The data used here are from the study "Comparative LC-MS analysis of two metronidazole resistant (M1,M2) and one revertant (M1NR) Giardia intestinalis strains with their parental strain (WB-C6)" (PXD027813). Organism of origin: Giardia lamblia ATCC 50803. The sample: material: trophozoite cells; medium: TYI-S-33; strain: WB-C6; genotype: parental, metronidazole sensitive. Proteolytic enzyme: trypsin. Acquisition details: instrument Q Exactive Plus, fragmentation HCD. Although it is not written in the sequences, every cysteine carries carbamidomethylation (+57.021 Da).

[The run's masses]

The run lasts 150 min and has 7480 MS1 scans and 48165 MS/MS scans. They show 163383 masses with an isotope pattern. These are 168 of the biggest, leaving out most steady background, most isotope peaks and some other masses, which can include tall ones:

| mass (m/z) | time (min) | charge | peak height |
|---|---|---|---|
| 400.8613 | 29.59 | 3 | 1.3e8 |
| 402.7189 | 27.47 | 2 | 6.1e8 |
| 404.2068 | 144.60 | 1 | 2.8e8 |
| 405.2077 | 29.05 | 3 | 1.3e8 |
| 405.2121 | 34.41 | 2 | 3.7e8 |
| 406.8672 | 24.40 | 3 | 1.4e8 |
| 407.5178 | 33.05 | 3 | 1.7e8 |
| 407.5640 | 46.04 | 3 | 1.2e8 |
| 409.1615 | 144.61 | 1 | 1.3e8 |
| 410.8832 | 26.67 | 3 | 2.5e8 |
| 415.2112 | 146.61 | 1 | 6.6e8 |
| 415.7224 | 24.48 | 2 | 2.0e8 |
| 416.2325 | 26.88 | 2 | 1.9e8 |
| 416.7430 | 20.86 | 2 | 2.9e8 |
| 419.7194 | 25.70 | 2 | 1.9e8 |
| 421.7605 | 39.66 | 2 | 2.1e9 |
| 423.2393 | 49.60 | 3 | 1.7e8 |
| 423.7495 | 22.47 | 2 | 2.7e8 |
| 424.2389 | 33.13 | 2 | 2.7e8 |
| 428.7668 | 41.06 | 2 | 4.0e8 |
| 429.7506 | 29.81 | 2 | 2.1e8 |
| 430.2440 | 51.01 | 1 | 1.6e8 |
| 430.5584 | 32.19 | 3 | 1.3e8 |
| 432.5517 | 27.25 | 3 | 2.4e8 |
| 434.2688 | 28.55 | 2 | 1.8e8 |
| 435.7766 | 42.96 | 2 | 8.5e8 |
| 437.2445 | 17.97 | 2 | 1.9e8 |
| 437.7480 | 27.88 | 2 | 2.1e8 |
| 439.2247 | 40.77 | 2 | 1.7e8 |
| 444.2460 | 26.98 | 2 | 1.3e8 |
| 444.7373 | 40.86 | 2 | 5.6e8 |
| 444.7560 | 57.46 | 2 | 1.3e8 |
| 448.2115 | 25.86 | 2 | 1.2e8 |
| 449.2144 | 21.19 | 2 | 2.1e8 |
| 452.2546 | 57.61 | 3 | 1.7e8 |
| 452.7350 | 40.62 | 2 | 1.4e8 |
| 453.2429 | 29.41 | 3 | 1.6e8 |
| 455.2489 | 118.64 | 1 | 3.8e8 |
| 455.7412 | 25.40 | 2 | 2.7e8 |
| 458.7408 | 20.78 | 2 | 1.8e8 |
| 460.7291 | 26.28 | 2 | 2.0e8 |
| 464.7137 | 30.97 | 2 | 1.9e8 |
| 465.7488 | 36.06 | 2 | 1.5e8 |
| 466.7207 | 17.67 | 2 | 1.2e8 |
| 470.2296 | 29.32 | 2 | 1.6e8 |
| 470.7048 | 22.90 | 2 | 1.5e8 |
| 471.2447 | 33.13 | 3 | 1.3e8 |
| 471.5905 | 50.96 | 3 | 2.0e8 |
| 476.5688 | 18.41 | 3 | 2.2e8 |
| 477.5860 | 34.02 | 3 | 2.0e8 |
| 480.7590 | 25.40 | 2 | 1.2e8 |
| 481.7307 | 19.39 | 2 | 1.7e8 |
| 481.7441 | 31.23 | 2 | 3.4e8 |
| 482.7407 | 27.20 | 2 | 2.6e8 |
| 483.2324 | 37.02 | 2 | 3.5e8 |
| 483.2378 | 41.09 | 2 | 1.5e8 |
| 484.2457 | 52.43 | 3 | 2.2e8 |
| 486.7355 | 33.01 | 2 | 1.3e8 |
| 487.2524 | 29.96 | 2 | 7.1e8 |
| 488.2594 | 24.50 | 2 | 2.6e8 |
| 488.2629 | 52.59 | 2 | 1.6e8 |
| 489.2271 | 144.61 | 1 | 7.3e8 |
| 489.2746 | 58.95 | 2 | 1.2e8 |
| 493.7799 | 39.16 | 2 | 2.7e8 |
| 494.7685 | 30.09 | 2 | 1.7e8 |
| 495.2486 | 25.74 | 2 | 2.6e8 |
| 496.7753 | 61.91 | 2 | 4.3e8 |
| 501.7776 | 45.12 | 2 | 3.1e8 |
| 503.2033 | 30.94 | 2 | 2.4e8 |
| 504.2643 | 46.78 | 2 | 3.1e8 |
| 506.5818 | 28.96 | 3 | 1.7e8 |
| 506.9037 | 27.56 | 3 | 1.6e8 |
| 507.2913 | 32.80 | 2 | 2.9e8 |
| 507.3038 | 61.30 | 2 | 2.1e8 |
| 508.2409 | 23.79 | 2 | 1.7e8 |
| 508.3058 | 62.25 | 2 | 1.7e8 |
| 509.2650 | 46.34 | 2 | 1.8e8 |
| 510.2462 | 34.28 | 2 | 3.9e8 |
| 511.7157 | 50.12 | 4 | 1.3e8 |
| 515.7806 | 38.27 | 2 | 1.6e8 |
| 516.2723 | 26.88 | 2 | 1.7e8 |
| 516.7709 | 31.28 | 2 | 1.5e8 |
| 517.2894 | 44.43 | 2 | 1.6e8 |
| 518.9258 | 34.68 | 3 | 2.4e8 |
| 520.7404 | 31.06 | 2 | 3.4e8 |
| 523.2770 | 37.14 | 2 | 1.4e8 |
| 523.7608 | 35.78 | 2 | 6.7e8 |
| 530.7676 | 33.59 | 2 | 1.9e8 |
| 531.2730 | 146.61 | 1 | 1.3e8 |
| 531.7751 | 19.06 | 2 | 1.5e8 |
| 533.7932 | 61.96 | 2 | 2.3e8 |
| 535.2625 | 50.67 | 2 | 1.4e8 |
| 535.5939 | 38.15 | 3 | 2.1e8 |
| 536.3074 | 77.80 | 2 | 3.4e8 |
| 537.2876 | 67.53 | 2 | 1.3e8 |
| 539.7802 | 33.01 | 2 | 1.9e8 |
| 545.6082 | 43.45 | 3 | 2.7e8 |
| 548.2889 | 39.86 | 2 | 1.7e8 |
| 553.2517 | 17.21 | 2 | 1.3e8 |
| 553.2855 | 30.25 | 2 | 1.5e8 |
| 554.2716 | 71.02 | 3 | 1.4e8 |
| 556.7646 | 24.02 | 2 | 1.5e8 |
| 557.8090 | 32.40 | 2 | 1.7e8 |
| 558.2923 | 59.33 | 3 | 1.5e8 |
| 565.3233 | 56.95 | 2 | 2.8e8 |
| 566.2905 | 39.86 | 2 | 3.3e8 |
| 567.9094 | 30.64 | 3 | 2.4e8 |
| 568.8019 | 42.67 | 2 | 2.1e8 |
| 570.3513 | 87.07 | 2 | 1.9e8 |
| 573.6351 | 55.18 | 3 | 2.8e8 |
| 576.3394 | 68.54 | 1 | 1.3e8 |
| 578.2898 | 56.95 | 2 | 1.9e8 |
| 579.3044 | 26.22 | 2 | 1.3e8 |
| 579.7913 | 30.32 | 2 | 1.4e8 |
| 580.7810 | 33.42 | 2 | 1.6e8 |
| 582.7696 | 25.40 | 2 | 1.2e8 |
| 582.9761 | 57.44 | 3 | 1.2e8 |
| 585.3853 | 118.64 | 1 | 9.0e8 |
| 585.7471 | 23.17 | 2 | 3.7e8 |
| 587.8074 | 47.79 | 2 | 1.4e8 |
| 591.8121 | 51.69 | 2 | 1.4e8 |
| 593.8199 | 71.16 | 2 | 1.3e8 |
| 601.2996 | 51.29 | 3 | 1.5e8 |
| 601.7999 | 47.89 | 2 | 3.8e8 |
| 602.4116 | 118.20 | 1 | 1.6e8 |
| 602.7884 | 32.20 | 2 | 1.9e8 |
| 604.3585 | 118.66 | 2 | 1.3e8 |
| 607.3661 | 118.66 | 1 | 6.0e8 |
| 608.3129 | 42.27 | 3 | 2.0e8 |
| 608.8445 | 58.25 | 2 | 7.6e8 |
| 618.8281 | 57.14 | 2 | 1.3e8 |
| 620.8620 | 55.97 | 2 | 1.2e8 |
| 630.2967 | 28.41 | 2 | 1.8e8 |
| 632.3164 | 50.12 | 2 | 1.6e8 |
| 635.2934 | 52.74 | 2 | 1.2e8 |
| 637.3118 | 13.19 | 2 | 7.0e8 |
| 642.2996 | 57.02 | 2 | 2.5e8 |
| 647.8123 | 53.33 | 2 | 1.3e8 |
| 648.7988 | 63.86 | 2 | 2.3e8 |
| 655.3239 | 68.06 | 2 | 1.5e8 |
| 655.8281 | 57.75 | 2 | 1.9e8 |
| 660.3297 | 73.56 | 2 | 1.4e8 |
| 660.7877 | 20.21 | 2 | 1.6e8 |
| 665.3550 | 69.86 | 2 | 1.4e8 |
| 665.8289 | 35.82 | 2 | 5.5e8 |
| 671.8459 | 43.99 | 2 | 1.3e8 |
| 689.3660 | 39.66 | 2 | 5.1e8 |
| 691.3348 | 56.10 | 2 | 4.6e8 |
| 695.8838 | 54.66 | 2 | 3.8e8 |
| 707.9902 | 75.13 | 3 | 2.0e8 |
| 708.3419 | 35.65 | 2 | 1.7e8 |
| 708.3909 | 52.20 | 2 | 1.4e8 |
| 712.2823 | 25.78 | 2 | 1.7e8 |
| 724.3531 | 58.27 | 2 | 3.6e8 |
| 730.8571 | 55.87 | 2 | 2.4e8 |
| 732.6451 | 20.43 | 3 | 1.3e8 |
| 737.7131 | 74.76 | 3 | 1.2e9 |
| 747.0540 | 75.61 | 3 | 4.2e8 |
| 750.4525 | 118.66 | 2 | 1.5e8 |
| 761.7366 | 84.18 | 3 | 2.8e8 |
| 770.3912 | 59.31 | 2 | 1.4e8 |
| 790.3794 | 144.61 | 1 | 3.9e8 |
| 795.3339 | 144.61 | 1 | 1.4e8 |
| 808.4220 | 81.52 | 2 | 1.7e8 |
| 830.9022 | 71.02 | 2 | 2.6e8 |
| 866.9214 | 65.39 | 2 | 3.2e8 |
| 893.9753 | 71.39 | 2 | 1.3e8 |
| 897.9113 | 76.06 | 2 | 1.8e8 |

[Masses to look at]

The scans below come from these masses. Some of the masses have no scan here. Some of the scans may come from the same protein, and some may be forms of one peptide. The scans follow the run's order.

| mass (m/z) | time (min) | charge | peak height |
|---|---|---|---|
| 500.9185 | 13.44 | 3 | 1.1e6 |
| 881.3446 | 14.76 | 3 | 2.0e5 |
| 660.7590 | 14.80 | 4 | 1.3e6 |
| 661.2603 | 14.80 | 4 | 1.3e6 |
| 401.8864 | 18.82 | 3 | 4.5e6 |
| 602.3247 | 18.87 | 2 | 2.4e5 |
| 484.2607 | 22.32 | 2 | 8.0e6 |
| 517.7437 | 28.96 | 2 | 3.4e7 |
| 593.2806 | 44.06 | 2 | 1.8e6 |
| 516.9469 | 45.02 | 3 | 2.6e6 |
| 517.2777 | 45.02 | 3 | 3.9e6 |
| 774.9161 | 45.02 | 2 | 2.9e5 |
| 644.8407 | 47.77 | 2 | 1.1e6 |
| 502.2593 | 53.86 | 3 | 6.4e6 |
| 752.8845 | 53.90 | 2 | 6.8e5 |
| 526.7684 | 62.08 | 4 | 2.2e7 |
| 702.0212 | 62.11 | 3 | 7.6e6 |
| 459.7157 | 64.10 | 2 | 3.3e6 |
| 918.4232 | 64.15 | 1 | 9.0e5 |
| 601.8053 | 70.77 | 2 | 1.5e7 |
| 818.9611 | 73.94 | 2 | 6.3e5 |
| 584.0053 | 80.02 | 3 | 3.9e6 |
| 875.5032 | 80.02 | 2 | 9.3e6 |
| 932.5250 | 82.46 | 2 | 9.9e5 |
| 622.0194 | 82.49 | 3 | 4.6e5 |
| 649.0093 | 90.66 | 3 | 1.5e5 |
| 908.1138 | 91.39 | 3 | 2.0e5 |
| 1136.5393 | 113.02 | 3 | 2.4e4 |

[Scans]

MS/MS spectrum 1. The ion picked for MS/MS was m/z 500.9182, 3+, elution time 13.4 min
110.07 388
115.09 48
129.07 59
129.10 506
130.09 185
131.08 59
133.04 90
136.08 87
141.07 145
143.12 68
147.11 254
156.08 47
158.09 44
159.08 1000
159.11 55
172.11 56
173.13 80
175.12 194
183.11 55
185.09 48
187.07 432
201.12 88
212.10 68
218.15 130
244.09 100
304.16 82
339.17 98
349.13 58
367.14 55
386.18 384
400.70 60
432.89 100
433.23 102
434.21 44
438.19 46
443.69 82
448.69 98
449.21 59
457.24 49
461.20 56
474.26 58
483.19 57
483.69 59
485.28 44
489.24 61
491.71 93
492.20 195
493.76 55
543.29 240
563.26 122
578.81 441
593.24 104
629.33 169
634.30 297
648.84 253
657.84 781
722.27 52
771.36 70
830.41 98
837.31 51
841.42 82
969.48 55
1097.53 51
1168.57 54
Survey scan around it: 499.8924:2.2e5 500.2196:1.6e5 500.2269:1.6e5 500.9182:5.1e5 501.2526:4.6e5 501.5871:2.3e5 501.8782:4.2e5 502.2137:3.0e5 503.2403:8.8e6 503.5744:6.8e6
Annotated peaks:
y1 +K	147.11
y2 +A	218.15
y4 +QQ	474.26
y8	830.41
y9(2+) +R	493.76
y10(2+) +V	543.29
y11(2+) +A	578.81
y12(2+) +T	629.33
y13(2+) +G	657.84
b2 +DA	187.07
b3 +G	244.09
y1-H2O	129.10
y1-NH3	130.09
y2-NH3	201.12
y4-NH3	457.24
y9-NH3	969.48
y13-H2O(2+)	648.84
a2	159.08
int AG	129.07
int PS	185.09
Interpretation: DAGTAVRPSGDQQAK (prob. 0.99)
Source protein: Sec1 (GL50803_0091761, A0A644F1K6)

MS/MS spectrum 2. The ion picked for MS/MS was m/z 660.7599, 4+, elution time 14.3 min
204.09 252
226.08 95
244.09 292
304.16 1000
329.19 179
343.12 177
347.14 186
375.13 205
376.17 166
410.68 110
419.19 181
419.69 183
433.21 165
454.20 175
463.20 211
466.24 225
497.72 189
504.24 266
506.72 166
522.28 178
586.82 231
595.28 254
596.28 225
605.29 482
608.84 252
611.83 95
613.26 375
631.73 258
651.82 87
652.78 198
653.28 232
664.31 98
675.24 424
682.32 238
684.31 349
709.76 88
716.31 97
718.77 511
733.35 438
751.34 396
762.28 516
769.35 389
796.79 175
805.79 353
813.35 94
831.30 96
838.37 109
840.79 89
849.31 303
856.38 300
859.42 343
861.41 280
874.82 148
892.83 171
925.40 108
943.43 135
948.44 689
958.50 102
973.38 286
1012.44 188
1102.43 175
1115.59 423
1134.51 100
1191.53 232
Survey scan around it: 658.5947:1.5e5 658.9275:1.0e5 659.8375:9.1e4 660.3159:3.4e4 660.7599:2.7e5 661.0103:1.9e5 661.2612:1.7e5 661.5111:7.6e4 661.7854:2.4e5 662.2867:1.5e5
Annotated peaks:
y2 +ER	304.16
y3 +D	419.19
y5 +GH	613.26
y6 +A	684.31
y7 +E	813.35
y8 +C	973.38
y9 +E	1102.43
y10(2+) +C	631.73
y11(2+) +S	675.24
y12(2+) +S	718.77
y13(2+) +S	762.28
y14(2+) +S	805.79
y15(2+) +S	849.31
y16(2+) +S	892.83
b4	466.24
b5 +E	595.28
b6 +S	682.32
b7 +S	769.35
b8 +S	856.38
y12-H2O(2+)	709.76
y14-H2O(2+)	796.79
y15-NH3(2+)	840.79
b6-H2O	664.31
b7-H2O	751.34
b7-H2O(2+)	376.17
b8-H2O	838.37
b8-H2O(2+)	419.69
b9-H2O	925.40
b9-H2O(2+)	463.20
b10-H2O	1012.44
b10-H2O(2+)	506.72
Interpretation: RPPDESSSSSSSSSCECEAGHDER (prob. 0.99)
Source protein: C4 group specific protein (GL50803_0013747, A8BTP1)

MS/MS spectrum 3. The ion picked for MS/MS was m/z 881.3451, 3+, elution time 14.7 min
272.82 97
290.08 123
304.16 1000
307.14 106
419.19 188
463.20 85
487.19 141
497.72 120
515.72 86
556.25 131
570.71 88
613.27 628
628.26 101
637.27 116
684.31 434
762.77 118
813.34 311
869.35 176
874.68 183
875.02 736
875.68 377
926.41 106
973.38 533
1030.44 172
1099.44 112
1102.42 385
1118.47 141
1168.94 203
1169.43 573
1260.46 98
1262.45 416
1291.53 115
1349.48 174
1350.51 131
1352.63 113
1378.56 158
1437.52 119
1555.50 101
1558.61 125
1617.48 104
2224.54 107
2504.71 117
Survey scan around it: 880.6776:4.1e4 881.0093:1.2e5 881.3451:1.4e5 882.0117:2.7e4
Annotated peaks:
y2 +ER	304.16
y3 +D	419.19
y4 +H	556.25
y5 +G	613.27
y5(2+)	307.14
y6 +A	684.31
y7 +E	813.34
y8 +C	973.38
y8(2+)	487.19
y9 +E	1102.42
y10 +C	1262.45
y11 +S	1349.48
b10	1030.44
b10(2+)	515.72
b13 +SSS	1291.53
b14 +S	1378.56
b22(2+)	1168.94
b9-H2O(2+)	463.20
b13-H2O(2+)	637.27
p-H2O(3+)	874.68
p-H2O(3+) 13C	875.02
b22(2+) 13C	1169.43
Interpretation: RPPDESSSSSSSSSCECEAGHDER via the M+2 peak (prob. 0.90)
Source protein: C4 group specific protein (GL50803_0013747, A8BTP1)

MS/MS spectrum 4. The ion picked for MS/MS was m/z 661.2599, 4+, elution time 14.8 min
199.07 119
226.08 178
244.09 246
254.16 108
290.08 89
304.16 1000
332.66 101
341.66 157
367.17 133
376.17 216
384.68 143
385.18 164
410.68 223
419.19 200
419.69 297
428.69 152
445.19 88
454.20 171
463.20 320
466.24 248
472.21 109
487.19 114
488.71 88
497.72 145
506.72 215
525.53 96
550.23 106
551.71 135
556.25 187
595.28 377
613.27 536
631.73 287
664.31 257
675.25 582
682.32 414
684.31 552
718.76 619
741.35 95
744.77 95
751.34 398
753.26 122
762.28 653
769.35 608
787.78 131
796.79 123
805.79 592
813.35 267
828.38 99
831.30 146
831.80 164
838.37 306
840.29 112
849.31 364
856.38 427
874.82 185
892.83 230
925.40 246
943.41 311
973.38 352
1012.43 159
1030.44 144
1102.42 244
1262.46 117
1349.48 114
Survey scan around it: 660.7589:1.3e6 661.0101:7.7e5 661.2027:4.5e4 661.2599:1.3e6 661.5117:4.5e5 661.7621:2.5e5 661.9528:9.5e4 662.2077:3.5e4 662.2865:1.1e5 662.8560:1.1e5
Annotated peaks:
y2 +ER	304.16
y3 +D	419.19
y4 +H	556.25
y5 +G	613.27
y6 +A	684.31
y7 +E	813.35
y8 +C	973.38
y8(2+)	487.19
y9 +E	1102.42
y9(2+)	551.71
y10 +C	1262.46
y10(2+)	631.73
y11 +S	1349.48
y11(2+)	675.25
y12(2+) +S	718.76
y13(2+) +S	762.28
y14(2+) +S	805.79
y15(2+) +S	849.31
y16(2+) +S	892.83
b2 +RP	254.16
b4 +PD	466.24
b5 +E	595.28
b6 +S	682.32
b6(2+)	341.66
b7 +S	769.35
b7(2+)	385.18
b8 +S	856.38
b8(2+)	428.69
b9 +S	943.41
b9(2+)	472.21
b10 +S	1030.44
y14-H2O(2+)	796.79
b6-H2O	664.31
b6-H2O(2+)	332.66
b7-H2O	751.34
b7-H2O(2+)	376.17
b8-H2O	838.37
b8-H2O(2+)	419.69
b9-H2O	925.40
b9-H2O(2+)	463.20
b10-H2O	1012.43
b10-H2O(2+)	506.72
b11-H2O(2+)	550.23
a7	741.35
a8	828.38
int CE	290.08
Interpretation: RPPDESSSSSSSSSCECEAGHDER via the M+2 peak (prob. 0.99)
Source protein: C4 group specific protein (GL50803_0013747, A8BTP1)

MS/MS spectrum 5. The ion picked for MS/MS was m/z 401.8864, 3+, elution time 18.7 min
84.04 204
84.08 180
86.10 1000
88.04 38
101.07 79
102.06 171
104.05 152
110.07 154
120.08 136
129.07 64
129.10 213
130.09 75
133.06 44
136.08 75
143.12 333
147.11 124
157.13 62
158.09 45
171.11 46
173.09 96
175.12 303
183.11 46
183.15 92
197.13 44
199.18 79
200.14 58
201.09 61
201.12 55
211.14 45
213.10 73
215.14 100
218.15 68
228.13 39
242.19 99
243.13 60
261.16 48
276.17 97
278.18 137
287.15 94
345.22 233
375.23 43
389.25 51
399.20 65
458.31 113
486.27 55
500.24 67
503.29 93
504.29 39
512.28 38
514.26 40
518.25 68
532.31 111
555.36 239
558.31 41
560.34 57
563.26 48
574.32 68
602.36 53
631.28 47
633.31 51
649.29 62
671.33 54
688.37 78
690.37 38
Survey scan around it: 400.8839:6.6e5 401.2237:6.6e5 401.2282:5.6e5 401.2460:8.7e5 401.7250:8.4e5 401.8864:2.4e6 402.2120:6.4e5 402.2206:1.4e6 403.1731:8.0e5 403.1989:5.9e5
Annotated peaks:
y1 +R	175.12
y3 +VA	345.22
y4 +I	458.31
y5 +P	555.36
y5(2+)	278.18
b5	518.25
b6 +M	649.29
y1-NH3	158.09
b5-H2O	500.24
b6-H2O	631.28
imm(L/I)	86.10
imm(M)	104.05
imm(H)	110.07
Interpretation: VHHGSMPIVAR (prob. 0.98)
Source protein: C4 group specific protein (GL50803_0013747, A8BTP1)

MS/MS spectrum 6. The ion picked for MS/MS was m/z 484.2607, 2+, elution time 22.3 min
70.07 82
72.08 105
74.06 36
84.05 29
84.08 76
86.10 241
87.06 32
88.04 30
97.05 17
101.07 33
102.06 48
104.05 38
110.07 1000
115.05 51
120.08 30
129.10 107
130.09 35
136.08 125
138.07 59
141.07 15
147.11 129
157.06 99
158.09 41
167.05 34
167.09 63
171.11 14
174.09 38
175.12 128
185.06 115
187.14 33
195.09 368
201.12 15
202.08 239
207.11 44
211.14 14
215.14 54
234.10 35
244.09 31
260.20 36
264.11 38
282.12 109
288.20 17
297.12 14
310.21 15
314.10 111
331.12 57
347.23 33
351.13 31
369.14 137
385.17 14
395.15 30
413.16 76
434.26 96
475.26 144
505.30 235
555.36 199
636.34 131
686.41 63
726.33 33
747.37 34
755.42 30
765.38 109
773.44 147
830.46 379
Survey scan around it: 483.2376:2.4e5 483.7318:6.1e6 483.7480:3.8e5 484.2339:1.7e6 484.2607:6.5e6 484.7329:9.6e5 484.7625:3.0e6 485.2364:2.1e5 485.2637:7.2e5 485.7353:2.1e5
Relative to scan 5, this peptide measures about 236.13 Da lighter. Recurring here: scan 5's y1 and y5. Moved by the same mass: scan 5's b5 to 282.12 (b3 here), b6 to 413.16 (b4 here).
Annotated peaks:
y1 +R	175.12
y5	555.36
y6 +M	686.41
y7 +S	773.44
y8 +G	830.46
b2 +HG	195.09
b3 +S	282.12
b4 +M	413.16
y1-NH3	158.09
y7-H2O	755.42
b3-H2O	264.11
b4-H2O	395.15
a2	167.09
a4	385.17
p-H2O(2+)	475.26
int VA	171.11
int PI	211.14
int PIV	310.21
imm(P)	70.07
imm(V)	72.08
imm(L/I)	86.10
imm(M)	104.05
imm(H)	110.07
Interpretation: HGSMPIVAR (prob. 0.99)
Source protein: C4 group specific protein (GL50803_0013747, A8BTP1)

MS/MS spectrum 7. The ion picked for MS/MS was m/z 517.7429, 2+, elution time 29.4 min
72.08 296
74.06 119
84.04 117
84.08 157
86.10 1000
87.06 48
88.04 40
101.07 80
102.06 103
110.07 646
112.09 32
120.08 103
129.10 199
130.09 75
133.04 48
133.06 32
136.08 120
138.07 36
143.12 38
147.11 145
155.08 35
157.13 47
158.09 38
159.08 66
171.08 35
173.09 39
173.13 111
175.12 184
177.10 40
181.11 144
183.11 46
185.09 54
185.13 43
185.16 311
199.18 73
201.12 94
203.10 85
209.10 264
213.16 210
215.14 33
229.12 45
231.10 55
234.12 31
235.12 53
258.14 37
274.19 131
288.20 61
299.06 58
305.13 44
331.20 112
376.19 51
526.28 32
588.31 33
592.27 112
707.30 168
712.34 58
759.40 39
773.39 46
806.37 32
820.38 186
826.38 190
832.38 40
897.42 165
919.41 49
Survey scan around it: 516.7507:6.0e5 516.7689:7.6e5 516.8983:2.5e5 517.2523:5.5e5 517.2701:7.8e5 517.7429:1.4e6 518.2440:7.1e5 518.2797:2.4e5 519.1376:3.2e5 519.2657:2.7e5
Annotated peaks:
y1 +R	175.12
y6	712.34
y7 +N	826.38
y8 +A	897.42
b2 +HA	209.10
y1-NH3	158.09
b3-H2O	305.13
a2	181.11
imm(E-H2O)	84.04
imm(N)	87.06
imm(E)	102.06
imm(H)	110.07
imm(R-NH3)	112.09
imm(F)	120.08
Interpretation: HANGEFFGR (prob. 0.99)
Source protein: C4 group specific protein (GL50803_0013747, A8BTP1)
Likely interfering peptide: VLIDSEGGSR (2+, m/z 516.77): b2 213.16, y4 376.19, y6 592.27, y7 707.30, y8 820.38

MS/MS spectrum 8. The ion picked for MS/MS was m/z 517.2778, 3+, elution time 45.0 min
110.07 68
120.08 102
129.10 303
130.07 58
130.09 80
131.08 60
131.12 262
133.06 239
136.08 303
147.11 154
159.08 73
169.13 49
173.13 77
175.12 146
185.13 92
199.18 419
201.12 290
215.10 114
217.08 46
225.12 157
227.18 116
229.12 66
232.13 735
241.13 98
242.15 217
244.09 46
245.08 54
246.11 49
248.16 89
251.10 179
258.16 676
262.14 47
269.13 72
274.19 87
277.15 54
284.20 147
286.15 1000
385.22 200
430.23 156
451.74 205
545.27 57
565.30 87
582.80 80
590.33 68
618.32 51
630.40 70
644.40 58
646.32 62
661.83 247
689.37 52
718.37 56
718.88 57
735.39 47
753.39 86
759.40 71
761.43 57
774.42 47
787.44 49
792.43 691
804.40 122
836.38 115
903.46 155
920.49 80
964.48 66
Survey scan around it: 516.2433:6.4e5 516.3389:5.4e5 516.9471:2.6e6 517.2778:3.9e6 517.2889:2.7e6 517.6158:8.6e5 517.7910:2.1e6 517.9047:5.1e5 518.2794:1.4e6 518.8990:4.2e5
Annotated peaks:
y1 +K	147.11
y2 +D	262.14
y4 +PA	430.23
y7 +ENY	836.38
y8 +K	964.48
y10(2+) +SL	582.80
y11(2+) +A	618.32
y12(2+) +S	661.83
y13(2+) +L	718.37
b2 +LL	227.18
y1-H2O	129.10
y1-NH3	130.09
a2	199.18
imm(Y)	136.08
y13(2+) 13C	718.88
Interpretation: LLSASLKENYPADK via the M+1 peak (prob. 0.90)
Source protein: C4 group specific protein (GL50803_0013747, A8BTP1)

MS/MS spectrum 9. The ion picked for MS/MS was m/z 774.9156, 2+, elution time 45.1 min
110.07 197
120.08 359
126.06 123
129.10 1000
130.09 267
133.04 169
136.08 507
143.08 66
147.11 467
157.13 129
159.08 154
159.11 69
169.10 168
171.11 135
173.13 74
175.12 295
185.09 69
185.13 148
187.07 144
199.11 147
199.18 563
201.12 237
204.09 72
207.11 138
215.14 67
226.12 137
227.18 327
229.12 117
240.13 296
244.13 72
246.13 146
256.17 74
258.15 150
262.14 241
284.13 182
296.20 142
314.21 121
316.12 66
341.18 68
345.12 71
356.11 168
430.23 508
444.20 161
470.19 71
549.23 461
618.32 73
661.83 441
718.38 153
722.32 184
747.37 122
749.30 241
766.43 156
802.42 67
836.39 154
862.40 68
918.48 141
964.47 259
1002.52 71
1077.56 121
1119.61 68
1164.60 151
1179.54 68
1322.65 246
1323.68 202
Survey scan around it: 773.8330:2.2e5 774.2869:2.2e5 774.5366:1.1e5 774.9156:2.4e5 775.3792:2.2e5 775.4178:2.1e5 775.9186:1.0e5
Annotated peaks:
y1 +K	147.11
y2 +D	262.14
y4 +PA	430.23
y7 +ENY	836.39
y8 +K	964.47
y9 +L	1077.56
y10 +S	1164.60
y11(2+) +A	618.32
y12 +S	1322.65
y12(2+)	661.83
y13(2+) +L	718.38
b2 +LL	227.18
b3 +S	314.21
b10	1119.61
y1-H2O	129.10
y1-NH3	130.09
y2-H2O	244.13
b3-H2O	296.20
a2	199.18
int PAD	284.13
imm(Y)	136.08
Interpretation: LLSASLKENYPADK (prob. 0.99)
Source protein: C4 group specific protein (GL50803_0013747, A8BTP1)

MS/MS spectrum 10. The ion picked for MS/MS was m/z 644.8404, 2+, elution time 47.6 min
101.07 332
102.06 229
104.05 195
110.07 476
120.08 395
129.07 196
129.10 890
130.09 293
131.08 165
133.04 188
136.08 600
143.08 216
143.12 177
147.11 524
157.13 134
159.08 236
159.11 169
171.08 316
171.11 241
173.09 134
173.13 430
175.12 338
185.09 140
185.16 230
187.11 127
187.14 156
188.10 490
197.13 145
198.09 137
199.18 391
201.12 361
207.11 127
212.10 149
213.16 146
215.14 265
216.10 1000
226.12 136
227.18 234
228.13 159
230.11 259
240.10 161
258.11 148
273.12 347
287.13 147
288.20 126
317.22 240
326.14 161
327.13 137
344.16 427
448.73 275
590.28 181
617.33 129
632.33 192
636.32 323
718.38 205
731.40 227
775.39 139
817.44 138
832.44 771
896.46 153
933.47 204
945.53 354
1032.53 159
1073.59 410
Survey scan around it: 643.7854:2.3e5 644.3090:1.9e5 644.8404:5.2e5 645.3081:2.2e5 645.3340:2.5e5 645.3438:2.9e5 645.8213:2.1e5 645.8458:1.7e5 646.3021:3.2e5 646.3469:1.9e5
Annotated peaks:
y1 +K	147.11
y3 +GI	317.22
y6 +EAD	632.33
y7 +V	731.40
y8 +T	832.44
y9 +I	945.53
y11 +GA	1073.59
b2 +NT	216.10
b3 +G	273.12
b4 +A	344.16
y1-H2O	129.10
y1-NH3	130.09
b2-H2O	198.09
b4-H2O	326.14
b4-NH3	327.13
a2	188.10
int TGA-H2O	212.10
int TGA	230.11
imm(E)	102.06
Interpretation: NTGAITVEADGIK (prob. 0.99)
Source protein: C4 group specific protein (GL50803_0013747, A8BTP1)

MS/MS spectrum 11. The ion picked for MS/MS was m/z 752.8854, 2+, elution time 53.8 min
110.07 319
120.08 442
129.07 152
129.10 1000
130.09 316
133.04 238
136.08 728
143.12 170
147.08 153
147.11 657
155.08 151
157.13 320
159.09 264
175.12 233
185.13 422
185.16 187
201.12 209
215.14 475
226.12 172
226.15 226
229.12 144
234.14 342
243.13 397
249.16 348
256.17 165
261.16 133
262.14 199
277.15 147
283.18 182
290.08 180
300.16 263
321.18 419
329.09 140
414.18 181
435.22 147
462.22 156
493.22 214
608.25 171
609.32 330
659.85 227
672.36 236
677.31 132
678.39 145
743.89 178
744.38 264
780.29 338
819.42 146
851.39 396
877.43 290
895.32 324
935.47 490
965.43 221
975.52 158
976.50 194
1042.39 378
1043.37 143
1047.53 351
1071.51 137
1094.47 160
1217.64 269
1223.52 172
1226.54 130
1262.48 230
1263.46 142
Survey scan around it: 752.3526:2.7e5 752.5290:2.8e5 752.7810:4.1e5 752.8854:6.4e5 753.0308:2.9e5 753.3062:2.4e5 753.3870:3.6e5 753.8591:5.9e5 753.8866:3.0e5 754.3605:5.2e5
Annotated peaks:
y1 +K	147.11
y2 +S	234.14
y3 +S	321.18
y6 +PFL	678.39
y8 +PC	935.47
y11 +GPK	1217.64
y11(2+)	609.32
y12(2+) +T	659.85
b9	1071.51
y1-H2O	129.10
y1-NH3	130.09
p-H2O(2+)	743.89
p-NH3(2+)	744.38
int GPK	283.18
int FLSS	435.22
imm(F)	120.08
imm(C(cam))	133.04
imm(W)	159.09
Interpretation: WTGPKPCPFLSSK (prob. 0.99)
Source protein: C4 group specific protein (GL50803_0013747, A8BTP1)

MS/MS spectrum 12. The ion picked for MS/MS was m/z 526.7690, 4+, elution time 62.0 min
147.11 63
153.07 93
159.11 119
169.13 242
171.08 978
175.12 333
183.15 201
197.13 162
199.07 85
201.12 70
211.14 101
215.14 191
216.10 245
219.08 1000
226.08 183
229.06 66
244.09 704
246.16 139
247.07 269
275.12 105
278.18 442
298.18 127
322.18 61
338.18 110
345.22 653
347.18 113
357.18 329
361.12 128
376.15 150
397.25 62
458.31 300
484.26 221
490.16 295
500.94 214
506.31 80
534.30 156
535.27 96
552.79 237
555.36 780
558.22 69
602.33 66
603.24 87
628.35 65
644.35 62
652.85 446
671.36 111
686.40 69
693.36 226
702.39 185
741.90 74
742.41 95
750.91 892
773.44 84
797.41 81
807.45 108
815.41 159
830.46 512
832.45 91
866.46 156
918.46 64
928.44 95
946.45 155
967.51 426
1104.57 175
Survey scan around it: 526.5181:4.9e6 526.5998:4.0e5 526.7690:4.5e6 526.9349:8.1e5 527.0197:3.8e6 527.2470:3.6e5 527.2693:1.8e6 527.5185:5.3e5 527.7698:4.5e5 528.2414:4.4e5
Annotated peaks:
y1 +R	175.12
y2 +A	246.16
y3 +V	345.22
y4 +I	458.31
y5 +P	555.36
y5(2+)	278.18
y6 +M	686.40
y7 +S	773.44
y8 +G	830.46
y9 +H	967.51
y9(2+)	484.26
y10 +H	1104.57
y10(2+)	552.79
y11(2+) +V	602.33
y12(2+) +T	652.85
y13(2+) +V	702.39
y14(2+) +P	750.91
y14(3+)	500.94
y15(2+) +L	807.45
b2 +DM	247.07
b3 +N	361.12
b4 +E	490.16
b5 +L	603.24
y14-H2O(2+)	741.90
b2-H2O	229.06
a2	219.08
int PV-CO	169.13
int LP-CO	183.15
int PV	197.13
int VT	201.12
int LP	211.14
int NE-CO	216.10
int NE-H2O	226.08
int NE	244.09
int HH	275.12
int PVT	298.18
int TVH	338.18
int NEL	357.18
int PVTV	397.25
int PVTVH	534.30
int PVTVHH	671.36
y14-H2O(2+) 13C	742.41
Interpretation: DMNELPVTVHHGSMPIVAR via the M+1 peak (prob. 0.99)
Source protein: C4 group specific protein (GL50803_0013747, A8BTP1)

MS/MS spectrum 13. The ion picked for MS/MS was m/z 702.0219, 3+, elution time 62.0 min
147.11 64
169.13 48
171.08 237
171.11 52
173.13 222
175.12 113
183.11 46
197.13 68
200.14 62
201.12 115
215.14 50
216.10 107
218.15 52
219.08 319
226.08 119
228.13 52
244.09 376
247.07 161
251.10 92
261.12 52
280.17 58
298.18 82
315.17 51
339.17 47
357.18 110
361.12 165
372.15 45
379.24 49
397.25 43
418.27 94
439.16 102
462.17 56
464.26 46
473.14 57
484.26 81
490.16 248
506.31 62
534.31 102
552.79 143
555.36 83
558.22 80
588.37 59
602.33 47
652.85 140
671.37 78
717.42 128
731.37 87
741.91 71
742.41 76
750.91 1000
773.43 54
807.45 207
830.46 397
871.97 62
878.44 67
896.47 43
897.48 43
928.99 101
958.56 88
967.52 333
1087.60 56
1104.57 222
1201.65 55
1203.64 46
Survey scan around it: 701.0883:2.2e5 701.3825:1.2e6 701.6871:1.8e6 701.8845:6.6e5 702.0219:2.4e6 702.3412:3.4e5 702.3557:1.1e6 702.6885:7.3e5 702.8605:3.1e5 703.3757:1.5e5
Annotated peaks:
y1 +R	175.12
y5	555.36
y7 +SM	773.43
y8 +G	830.46
y9 +H	967.52
y9(2+)	484.26
y10 +H	1104.57
y10(2+)	552.79
y11 +V	1203.64
y11(2+)	602.33
y12(2+) +T	652.85
y14(2+) +PV	750.91
y15(2+) +L	807.45
y16(2+) +E	871.97
y17(2+) +N	928.99
b2 +DM	247.07
b3 +N	361.12
b4 +E	490.16
y14-H2O(2+)	741.91
b4-NH3	473.14
a2	219.08
a4	462.17
int PV-CO	169.13
int VA	171.11
int VT-CO	173.13
int VT-H2O	183.11
int PV	197.13
int VT	201.12
int NE-CO	216.10
int NE-H2O	226.08
int NE	244.09
int PVT-H2O	280.17
int PVT	298.18
int NEL-H2O	339.17
int NEL	357.18
int PVTV	397.25
int PVTVH	534.31
int PVTVHH	671.37
y14-H2O(2+) 13C	742.41
Interpretation: DMNELPVTVHHGSMPIVAR via the M+1 peak (prob. 0.99)
Source protein: C4 group specific protein (GL50803_0013747, A8BTP1)

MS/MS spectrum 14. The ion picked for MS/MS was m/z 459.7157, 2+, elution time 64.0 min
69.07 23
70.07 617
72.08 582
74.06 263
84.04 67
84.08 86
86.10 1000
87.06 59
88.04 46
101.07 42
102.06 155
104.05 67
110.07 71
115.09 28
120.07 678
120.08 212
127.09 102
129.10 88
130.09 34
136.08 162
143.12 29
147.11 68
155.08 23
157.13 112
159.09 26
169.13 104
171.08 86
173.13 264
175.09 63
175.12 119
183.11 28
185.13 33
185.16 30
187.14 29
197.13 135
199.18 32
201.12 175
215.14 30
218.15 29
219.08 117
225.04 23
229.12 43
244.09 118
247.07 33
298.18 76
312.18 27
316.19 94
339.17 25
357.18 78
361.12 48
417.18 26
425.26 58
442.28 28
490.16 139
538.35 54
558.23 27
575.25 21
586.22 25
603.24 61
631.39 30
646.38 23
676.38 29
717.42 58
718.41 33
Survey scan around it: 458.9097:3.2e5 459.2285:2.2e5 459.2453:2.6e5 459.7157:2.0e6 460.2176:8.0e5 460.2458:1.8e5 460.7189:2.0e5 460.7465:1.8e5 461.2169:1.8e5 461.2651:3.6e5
Annotated peaks:
y1 +T	120.07
y3 +PV	316.19
b2 +DM	247.07
b3 +N	361.12
b4 +E	490.16
b5 +L	603.24
y1-H2O	102.06
y2-H2O	201.12
y3-H2O	298.18
b5-NH3	586.22
a1	88.04
a2	219.08
a5	575.25
int PV-CO	169.13
int PV	197.13
int NE	244.09
int NEL-H2O	339.17
int NEL	357.18
imm(P)	70.07
imm(V)	72.08
imm(T)	74.06
imm(E-H2O)	84.04
imm(L/I)	86.10
imm(N)	87.06
imm(M)	104.05
Interpretation: DMNELPVT (prob. 0.95)
Source protein: C4 group specific protein (GL50803_0013747, A8BTP1)

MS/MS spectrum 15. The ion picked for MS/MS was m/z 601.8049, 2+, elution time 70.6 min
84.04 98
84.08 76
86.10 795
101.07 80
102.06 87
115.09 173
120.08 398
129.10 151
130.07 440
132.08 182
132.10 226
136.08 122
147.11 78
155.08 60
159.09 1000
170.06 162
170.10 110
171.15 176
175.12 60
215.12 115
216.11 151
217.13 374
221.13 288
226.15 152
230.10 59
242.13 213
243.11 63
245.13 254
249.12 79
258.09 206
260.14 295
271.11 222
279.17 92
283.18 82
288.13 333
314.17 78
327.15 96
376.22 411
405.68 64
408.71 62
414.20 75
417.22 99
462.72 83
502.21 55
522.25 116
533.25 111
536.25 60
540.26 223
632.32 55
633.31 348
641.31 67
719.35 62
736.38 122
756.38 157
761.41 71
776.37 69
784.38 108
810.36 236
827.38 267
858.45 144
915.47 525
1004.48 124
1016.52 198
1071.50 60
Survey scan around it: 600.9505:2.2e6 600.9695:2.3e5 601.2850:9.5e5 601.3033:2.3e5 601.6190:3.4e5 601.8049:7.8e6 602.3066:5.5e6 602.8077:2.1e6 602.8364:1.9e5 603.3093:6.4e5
Relative to scan 11, the neutral mass is about 302.16 Da lighter. Shared peaks include that scan's b9. Shifted by that mass: that scan's y6 to 376.22 (y3 here), y8 to 633.31 (y5 here), y11 to 915.47 (y8 here).
Annotated peaks:
y1 +L	132.10
y2 +F	279.17
y3 +P	376.22
y4 +C	536.25
y5 +P	633.31
y6 +K	761.41
y7 +P	858.45
y8 +G	915.47
y9 +T	1016.52
b2 +WT	288.13
b7	827.38
b7(2+)	414.20
b8(2+) +P	462.72
b9 +F	1071.50
b3-H2O	327.15
b7-NH3	810.36
b7-NH3(2+)	405.68
a2	260.14
int GP	155.08
int PF-CO	217.13
int PK	226.15
int PC-CO	230.10
int PF	245.13
int PC	258.09
int GPK	283.18
int PCPF	502.21
imm(K-NH3)	84.08
imm(L/I)	86.10
imm(F)	120.08
imm(W)	159.09
Interpretation: WTGPKPCPFL (prob. 0.99)
Source protein: C4 group specific protein (GL50803_0013747, A8BTP1)

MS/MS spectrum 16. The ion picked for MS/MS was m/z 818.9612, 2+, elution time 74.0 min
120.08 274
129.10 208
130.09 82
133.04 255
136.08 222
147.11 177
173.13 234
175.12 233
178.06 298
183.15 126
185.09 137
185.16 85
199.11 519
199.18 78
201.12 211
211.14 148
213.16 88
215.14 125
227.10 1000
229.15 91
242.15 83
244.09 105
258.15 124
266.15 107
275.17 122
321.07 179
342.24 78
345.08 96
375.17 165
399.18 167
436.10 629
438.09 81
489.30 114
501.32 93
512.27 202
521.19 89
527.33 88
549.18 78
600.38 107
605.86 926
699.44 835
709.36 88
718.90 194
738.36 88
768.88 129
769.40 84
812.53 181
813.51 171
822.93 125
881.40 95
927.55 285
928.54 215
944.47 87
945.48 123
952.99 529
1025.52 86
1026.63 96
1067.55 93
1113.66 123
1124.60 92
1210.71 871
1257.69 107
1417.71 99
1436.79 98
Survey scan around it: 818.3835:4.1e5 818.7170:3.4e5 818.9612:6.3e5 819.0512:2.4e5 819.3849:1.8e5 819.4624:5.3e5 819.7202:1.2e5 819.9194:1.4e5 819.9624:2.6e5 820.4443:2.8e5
Annotated peaks:
y1 +K	147.11
y2 +Q	275.17
y4 +TI	489.30
y6 +PI	699.44
y7 +I	812.53
y8 +D	927.55
y9 +V	1026.63
y10 +S	1113.66
y11 +P	1210.71
y11(2+)	605.86
y13 +PE	1436.79
y13(2+)	718.90
b2 +VT	201.12
y1-H2O	129.10
y1-NH3	130.09
y2-NH3	258.15
a2	173.13
int PSVD	399.18
int PSVDI	512.27
Interpretation: VTPEPSVDIPITIQK (prob. 0.99)
Source protein: C4 group specific protein (GL50803_0013747, A8BTP1)

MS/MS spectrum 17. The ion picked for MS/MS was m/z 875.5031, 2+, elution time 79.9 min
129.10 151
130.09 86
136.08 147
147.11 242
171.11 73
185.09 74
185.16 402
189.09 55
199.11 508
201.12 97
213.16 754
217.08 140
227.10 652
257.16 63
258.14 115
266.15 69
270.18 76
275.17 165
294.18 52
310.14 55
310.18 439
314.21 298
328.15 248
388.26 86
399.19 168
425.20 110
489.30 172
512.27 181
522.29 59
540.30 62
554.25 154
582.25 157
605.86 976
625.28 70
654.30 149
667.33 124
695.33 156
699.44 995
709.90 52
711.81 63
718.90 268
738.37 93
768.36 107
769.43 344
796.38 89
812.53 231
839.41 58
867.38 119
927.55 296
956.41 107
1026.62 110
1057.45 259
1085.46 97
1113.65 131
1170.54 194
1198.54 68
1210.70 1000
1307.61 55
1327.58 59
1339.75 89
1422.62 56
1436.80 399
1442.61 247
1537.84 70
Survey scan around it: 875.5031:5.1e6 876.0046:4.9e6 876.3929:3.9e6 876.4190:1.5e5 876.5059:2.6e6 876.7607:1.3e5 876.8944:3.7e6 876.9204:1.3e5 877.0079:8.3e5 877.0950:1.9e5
Compared with scan 16, this peptide measures about 113.08 Da heavier. Recurring here: that scan's y7, y8, y9, y10, y11, y11(2+), y13 and y13(2+). Moved by the same mass: that scan's b2 to 314.21 (b3 here).
Annotated peaks:
y1 +K	147.11
y2 +Q	275.17
y3 +I	388.26
y4 +T	489.30
y6 +PI	699.44
y7 +I	812.53
y8 +D	927.55
y9 +V	1026.62
y10 +S	1113.65
y11 +P	1210.70
y11(2+)	605.86
y12 +E	1339.75
y13 +P	1436.80
y13(2+)	718.90
y14 +T	1537.84
y14(2+)	769.43
b2 +IV	213.16
b3 +T	314.21
b5 +PE	540.30
y1-H2O	129.10
y1-NH3	130.09
y2-H2O	257.16
y2-NH3	258.14
y13-H2O(2+)	709.90
b5-H2O	522.29
a2	185.16
int TP-CO	171.11
int PS	185.09
int TP	199.11
int VT	201.12
int PE	227.10
int TPE-H2O	310.14
int TPE	328.15
int PSVD	399.19
int TPEP	425.20
int PSVDI	512.27
int PEPSVD	625.28
Interpretation: IVTPEPSVDIPITIQK (prob. 0.99)
Source protein: C4 group specific protein (GL50803_0013747, A8BTP1)

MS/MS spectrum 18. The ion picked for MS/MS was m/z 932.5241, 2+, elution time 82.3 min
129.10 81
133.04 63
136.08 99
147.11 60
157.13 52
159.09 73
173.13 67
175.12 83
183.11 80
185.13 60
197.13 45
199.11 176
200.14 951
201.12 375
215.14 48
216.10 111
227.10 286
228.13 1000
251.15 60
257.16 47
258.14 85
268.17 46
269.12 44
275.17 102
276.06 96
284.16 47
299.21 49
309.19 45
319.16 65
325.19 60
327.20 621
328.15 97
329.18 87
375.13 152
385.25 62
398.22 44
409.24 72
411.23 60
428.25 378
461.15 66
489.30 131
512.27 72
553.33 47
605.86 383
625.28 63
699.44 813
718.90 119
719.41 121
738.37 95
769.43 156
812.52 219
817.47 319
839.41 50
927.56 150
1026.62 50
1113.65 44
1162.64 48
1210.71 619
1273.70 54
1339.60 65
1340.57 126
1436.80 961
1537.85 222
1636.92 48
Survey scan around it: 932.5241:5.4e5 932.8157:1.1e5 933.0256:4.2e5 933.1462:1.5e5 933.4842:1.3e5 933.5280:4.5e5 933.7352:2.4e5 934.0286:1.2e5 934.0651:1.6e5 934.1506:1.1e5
Compared with scan 17, the neutral mass is about 114.04 Da heavier. Recurring here: that scan's y9, y10, y11, y11(2+), y13, y13(2+), y14 and y14(2+). Moved by the same mass: scan 17's b2 to 327.20 (b3 here), b3 to 428.25 (b4 here).
Annotated peaks:
y1 +K	147.11
y2 +Q	275.17
y4 +TI	489.30
y6 +PI	699.44
y7 +I	812.52
y8 +D	927.56
y9 +V	1026.62
y10 +S	1113.65
y11 +P	1210.71
y11(2+)	605.86
y13 +PE	1436.80
y13(2+)	718.90
y14 +T	1537.85
y14(2+)	769.43
y15 +V	1636.92
b2 +NI	228.13
b3 +V	327.20
b4 +T	428.25
y1-H2O	129.10
y2-H2O	257.16
y2-NH3	258.14
b3-H2O	309.19
b4-NH3	411.23
a2	200.14
a3	299.21
int VT-CO	173.13
int VT-H2O	183.11
int IT-H2O	197.13
int TP	199.11
int VT	201.12
int IT	215.14
int PE	227.10
int PSV	284.16
int TPE	328.15
int PSVDI	512.27
int PITIQ	553.33
int PEPSVD	625.28
y13(2+) 13C	719.41
Interpretation: NIVTPEPSVDIPITIQK (prob. 0.99)
Source protein: C4 group specific protein (GL50803_0013747, A8BTP1)

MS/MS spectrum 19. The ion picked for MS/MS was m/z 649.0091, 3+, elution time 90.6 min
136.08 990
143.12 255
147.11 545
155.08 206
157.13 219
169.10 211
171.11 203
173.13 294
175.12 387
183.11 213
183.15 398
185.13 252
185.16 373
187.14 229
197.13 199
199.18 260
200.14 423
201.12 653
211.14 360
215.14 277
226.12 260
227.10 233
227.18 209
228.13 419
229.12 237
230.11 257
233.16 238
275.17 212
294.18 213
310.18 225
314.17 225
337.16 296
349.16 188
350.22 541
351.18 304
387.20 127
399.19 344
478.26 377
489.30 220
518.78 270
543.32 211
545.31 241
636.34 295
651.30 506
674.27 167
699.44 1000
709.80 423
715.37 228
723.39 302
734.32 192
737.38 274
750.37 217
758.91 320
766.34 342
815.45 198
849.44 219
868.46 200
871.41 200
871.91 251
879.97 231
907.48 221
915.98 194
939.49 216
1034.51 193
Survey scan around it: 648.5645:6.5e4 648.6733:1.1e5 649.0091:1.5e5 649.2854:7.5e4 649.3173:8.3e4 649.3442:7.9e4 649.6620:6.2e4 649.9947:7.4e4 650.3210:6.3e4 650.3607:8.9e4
Annotated peaks:
y1 +K	147.11
y2 +F	294.18
y7	868.46
y8 +A	939.49
y9(2+) +P	518.78
b7	737.38
b9 +LG	907.48
b2-H2O	226.12
b2-NH3	227.10
Interpretation: KDEPPLGLGPAFQDAIFK via the M+2 peak (prob. 0.40); or KDEPPLGLGPAFQ(+0.98)DAIFK via the M+1 peak (prob. 0.10); or something unlisted (prob. 0.50)
Either deamidation, or the instrument picked a heavier isotope.
Source protein: Sec1 (GL50803_0091761, A0A644F1K6), if the peptide is right

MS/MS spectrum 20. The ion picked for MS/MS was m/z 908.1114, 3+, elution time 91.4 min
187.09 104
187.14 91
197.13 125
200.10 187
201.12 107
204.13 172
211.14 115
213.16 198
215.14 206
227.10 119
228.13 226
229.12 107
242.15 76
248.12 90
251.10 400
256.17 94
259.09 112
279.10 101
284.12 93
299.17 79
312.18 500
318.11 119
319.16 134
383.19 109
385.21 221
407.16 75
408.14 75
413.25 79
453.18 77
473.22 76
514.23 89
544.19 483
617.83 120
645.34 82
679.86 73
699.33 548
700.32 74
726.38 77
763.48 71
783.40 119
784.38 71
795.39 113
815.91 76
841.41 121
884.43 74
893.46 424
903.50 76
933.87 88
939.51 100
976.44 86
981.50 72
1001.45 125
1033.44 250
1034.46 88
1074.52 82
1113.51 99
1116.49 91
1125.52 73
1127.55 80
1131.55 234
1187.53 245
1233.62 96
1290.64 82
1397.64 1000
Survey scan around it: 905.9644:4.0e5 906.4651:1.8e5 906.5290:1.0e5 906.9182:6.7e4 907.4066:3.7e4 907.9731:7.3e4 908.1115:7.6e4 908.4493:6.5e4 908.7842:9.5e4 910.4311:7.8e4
Annotated peaks:
y2 +HR	312.18
y4 +SD	514.23
y6 +VI	726.38
y7 +D	841.41
y8 +C	1001.45
y9 +D	1116.49
y10 +A	1187.53
y12 +PL	1397.64
y12(2+)	699.33
y23(3+)	884.43
b3 +AIA	256.17
b4 +E	385.21
int QCLA	473.22
Interpretation: AIAELNQCLAQIPLADCDVISDHR (prob. 0.90)
Source protein: Ankyrin repeat protein 1 (GL50803_0011099, A8B609)

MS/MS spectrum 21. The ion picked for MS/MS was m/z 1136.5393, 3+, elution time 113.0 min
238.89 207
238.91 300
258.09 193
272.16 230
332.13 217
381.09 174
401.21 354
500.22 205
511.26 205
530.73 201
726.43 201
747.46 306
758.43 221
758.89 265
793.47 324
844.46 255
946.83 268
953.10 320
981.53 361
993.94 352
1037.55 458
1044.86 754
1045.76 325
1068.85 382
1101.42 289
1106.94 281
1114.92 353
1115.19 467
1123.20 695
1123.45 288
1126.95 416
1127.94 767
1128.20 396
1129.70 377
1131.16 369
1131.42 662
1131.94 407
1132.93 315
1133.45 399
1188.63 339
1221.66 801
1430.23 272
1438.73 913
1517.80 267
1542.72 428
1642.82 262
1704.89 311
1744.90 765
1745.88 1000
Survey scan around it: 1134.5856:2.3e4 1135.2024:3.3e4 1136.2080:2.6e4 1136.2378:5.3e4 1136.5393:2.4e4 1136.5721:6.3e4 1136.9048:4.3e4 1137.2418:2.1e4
Annotated peaks: none made
Interpretation: not identified

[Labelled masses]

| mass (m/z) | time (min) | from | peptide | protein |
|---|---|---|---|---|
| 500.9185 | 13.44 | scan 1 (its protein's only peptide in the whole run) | DAGTAVRPSGDQQAK | Sec1 (A0A644F1K6) (rests on one peptide) |
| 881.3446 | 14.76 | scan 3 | RPPDESSSSSSSSSCECEAGHDER via the M+2 peak | C4 group specific protein (A8BTP1) |
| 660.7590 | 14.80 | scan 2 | RPPDESSSSSSSSSCECEAGHDER | C4 group specific protein (A8BTP1) |
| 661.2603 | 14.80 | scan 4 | RPPDESSSSSSSSSCECEAGHDER via the M+2 peak | C4 group specific protein (A8BTP1) |
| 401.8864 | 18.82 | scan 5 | VHHGSMPIVAR | C4 group specific protein (A8BTP1) |
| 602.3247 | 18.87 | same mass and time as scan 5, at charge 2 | VHHGSMPIVAR | C4 group specific protein (A8BTP1) |
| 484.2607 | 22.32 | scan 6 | HGSMPIVAR | C4 group specific protein (A8BTP1) |
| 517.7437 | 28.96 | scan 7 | HANGEFFGR | C4 group specific protein (A8BTP1) |
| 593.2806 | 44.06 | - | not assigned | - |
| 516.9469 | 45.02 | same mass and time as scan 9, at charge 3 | LLSASLKENYPADK | C4 group specific protein (A8BTP1) |
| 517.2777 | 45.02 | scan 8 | LLSASLKENYPADK via the M+1 peak | C4 group specific protein (A8BTP1) |
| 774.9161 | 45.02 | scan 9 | LLSASLKENYPADK | C4 group specific protein (A8BTP1) |
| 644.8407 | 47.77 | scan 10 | NTGAITVEADGIK | C4 group specific protein (A8BTP1) |
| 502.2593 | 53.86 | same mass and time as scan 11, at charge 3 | WTGPKPCPFLSSK | C4 group specific protein (A8BTP1) |
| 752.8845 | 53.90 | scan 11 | WTGPKPCPFLSSK | C4 group specific protein (A8BTP1) |
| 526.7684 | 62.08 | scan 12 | DMNELPVTVHHGSMPIVAR via the M+1 peak | C4 group specific protein (A8BTP1) |
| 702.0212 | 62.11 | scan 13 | DMNELPVTVHHGSMPIVAR via the M+1 peak | C4 group specific protein (A8BTP1) |
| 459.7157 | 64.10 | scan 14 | DMNELPVT | C4 group specific protein (A8BTP1) |
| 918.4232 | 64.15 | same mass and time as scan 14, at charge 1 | DMNELPVT | C4 group specific protein (A8BTP1) |
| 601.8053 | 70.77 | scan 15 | WTGPKPCPFL | C4 group specific protein (A8BTP1) |
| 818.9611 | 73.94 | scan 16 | VTPEPSVDIPITIQK | C4 group specific protein (A8BTP1) |
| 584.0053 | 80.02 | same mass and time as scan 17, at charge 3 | IVTPEPSVDIPITIQK | C4 group specific protein (A8BTP1) |
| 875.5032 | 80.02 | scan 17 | IVTPEPSVDIPITIQK | C4 group specific protein (A8BTP1) |
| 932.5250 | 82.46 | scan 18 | NIVTPEPSVDIPITIQK | C4 group specific protein (A8BTP1) |
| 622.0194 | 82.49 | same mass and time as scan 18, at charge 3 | NIVTPEPSVDIPITIQK | C4 group specific protein (A8BTP1) |
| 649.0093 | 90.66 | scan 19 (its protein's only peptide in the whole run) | KDEPPLGLGPAFQDAIFK via the M+2 peak (only a guess) | Sec1 (A0A644F1K6), if the peptide is right (rests on one peptide) |
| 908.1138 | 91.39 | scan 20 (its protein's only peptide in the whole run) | AIAELNQCLAQIPLADCDVISDHR | Ankyrin repeat protein 1 (A8B609) (rests on one peptide) |
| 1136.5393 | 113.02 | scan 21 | not assigned | - |

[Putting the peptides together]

- Scans 2, 3, 4, 5, 6, 7, 8, 9, 10, 11, 12, 13, 14, 15, 16, 17 and 18: 13 peptides of C4 group specific protein (GL50803_0013747, A8BTP1). These scans cover residues 6-14, 20-43, 89-120, 139-165 and 182-198 of its 198 residues.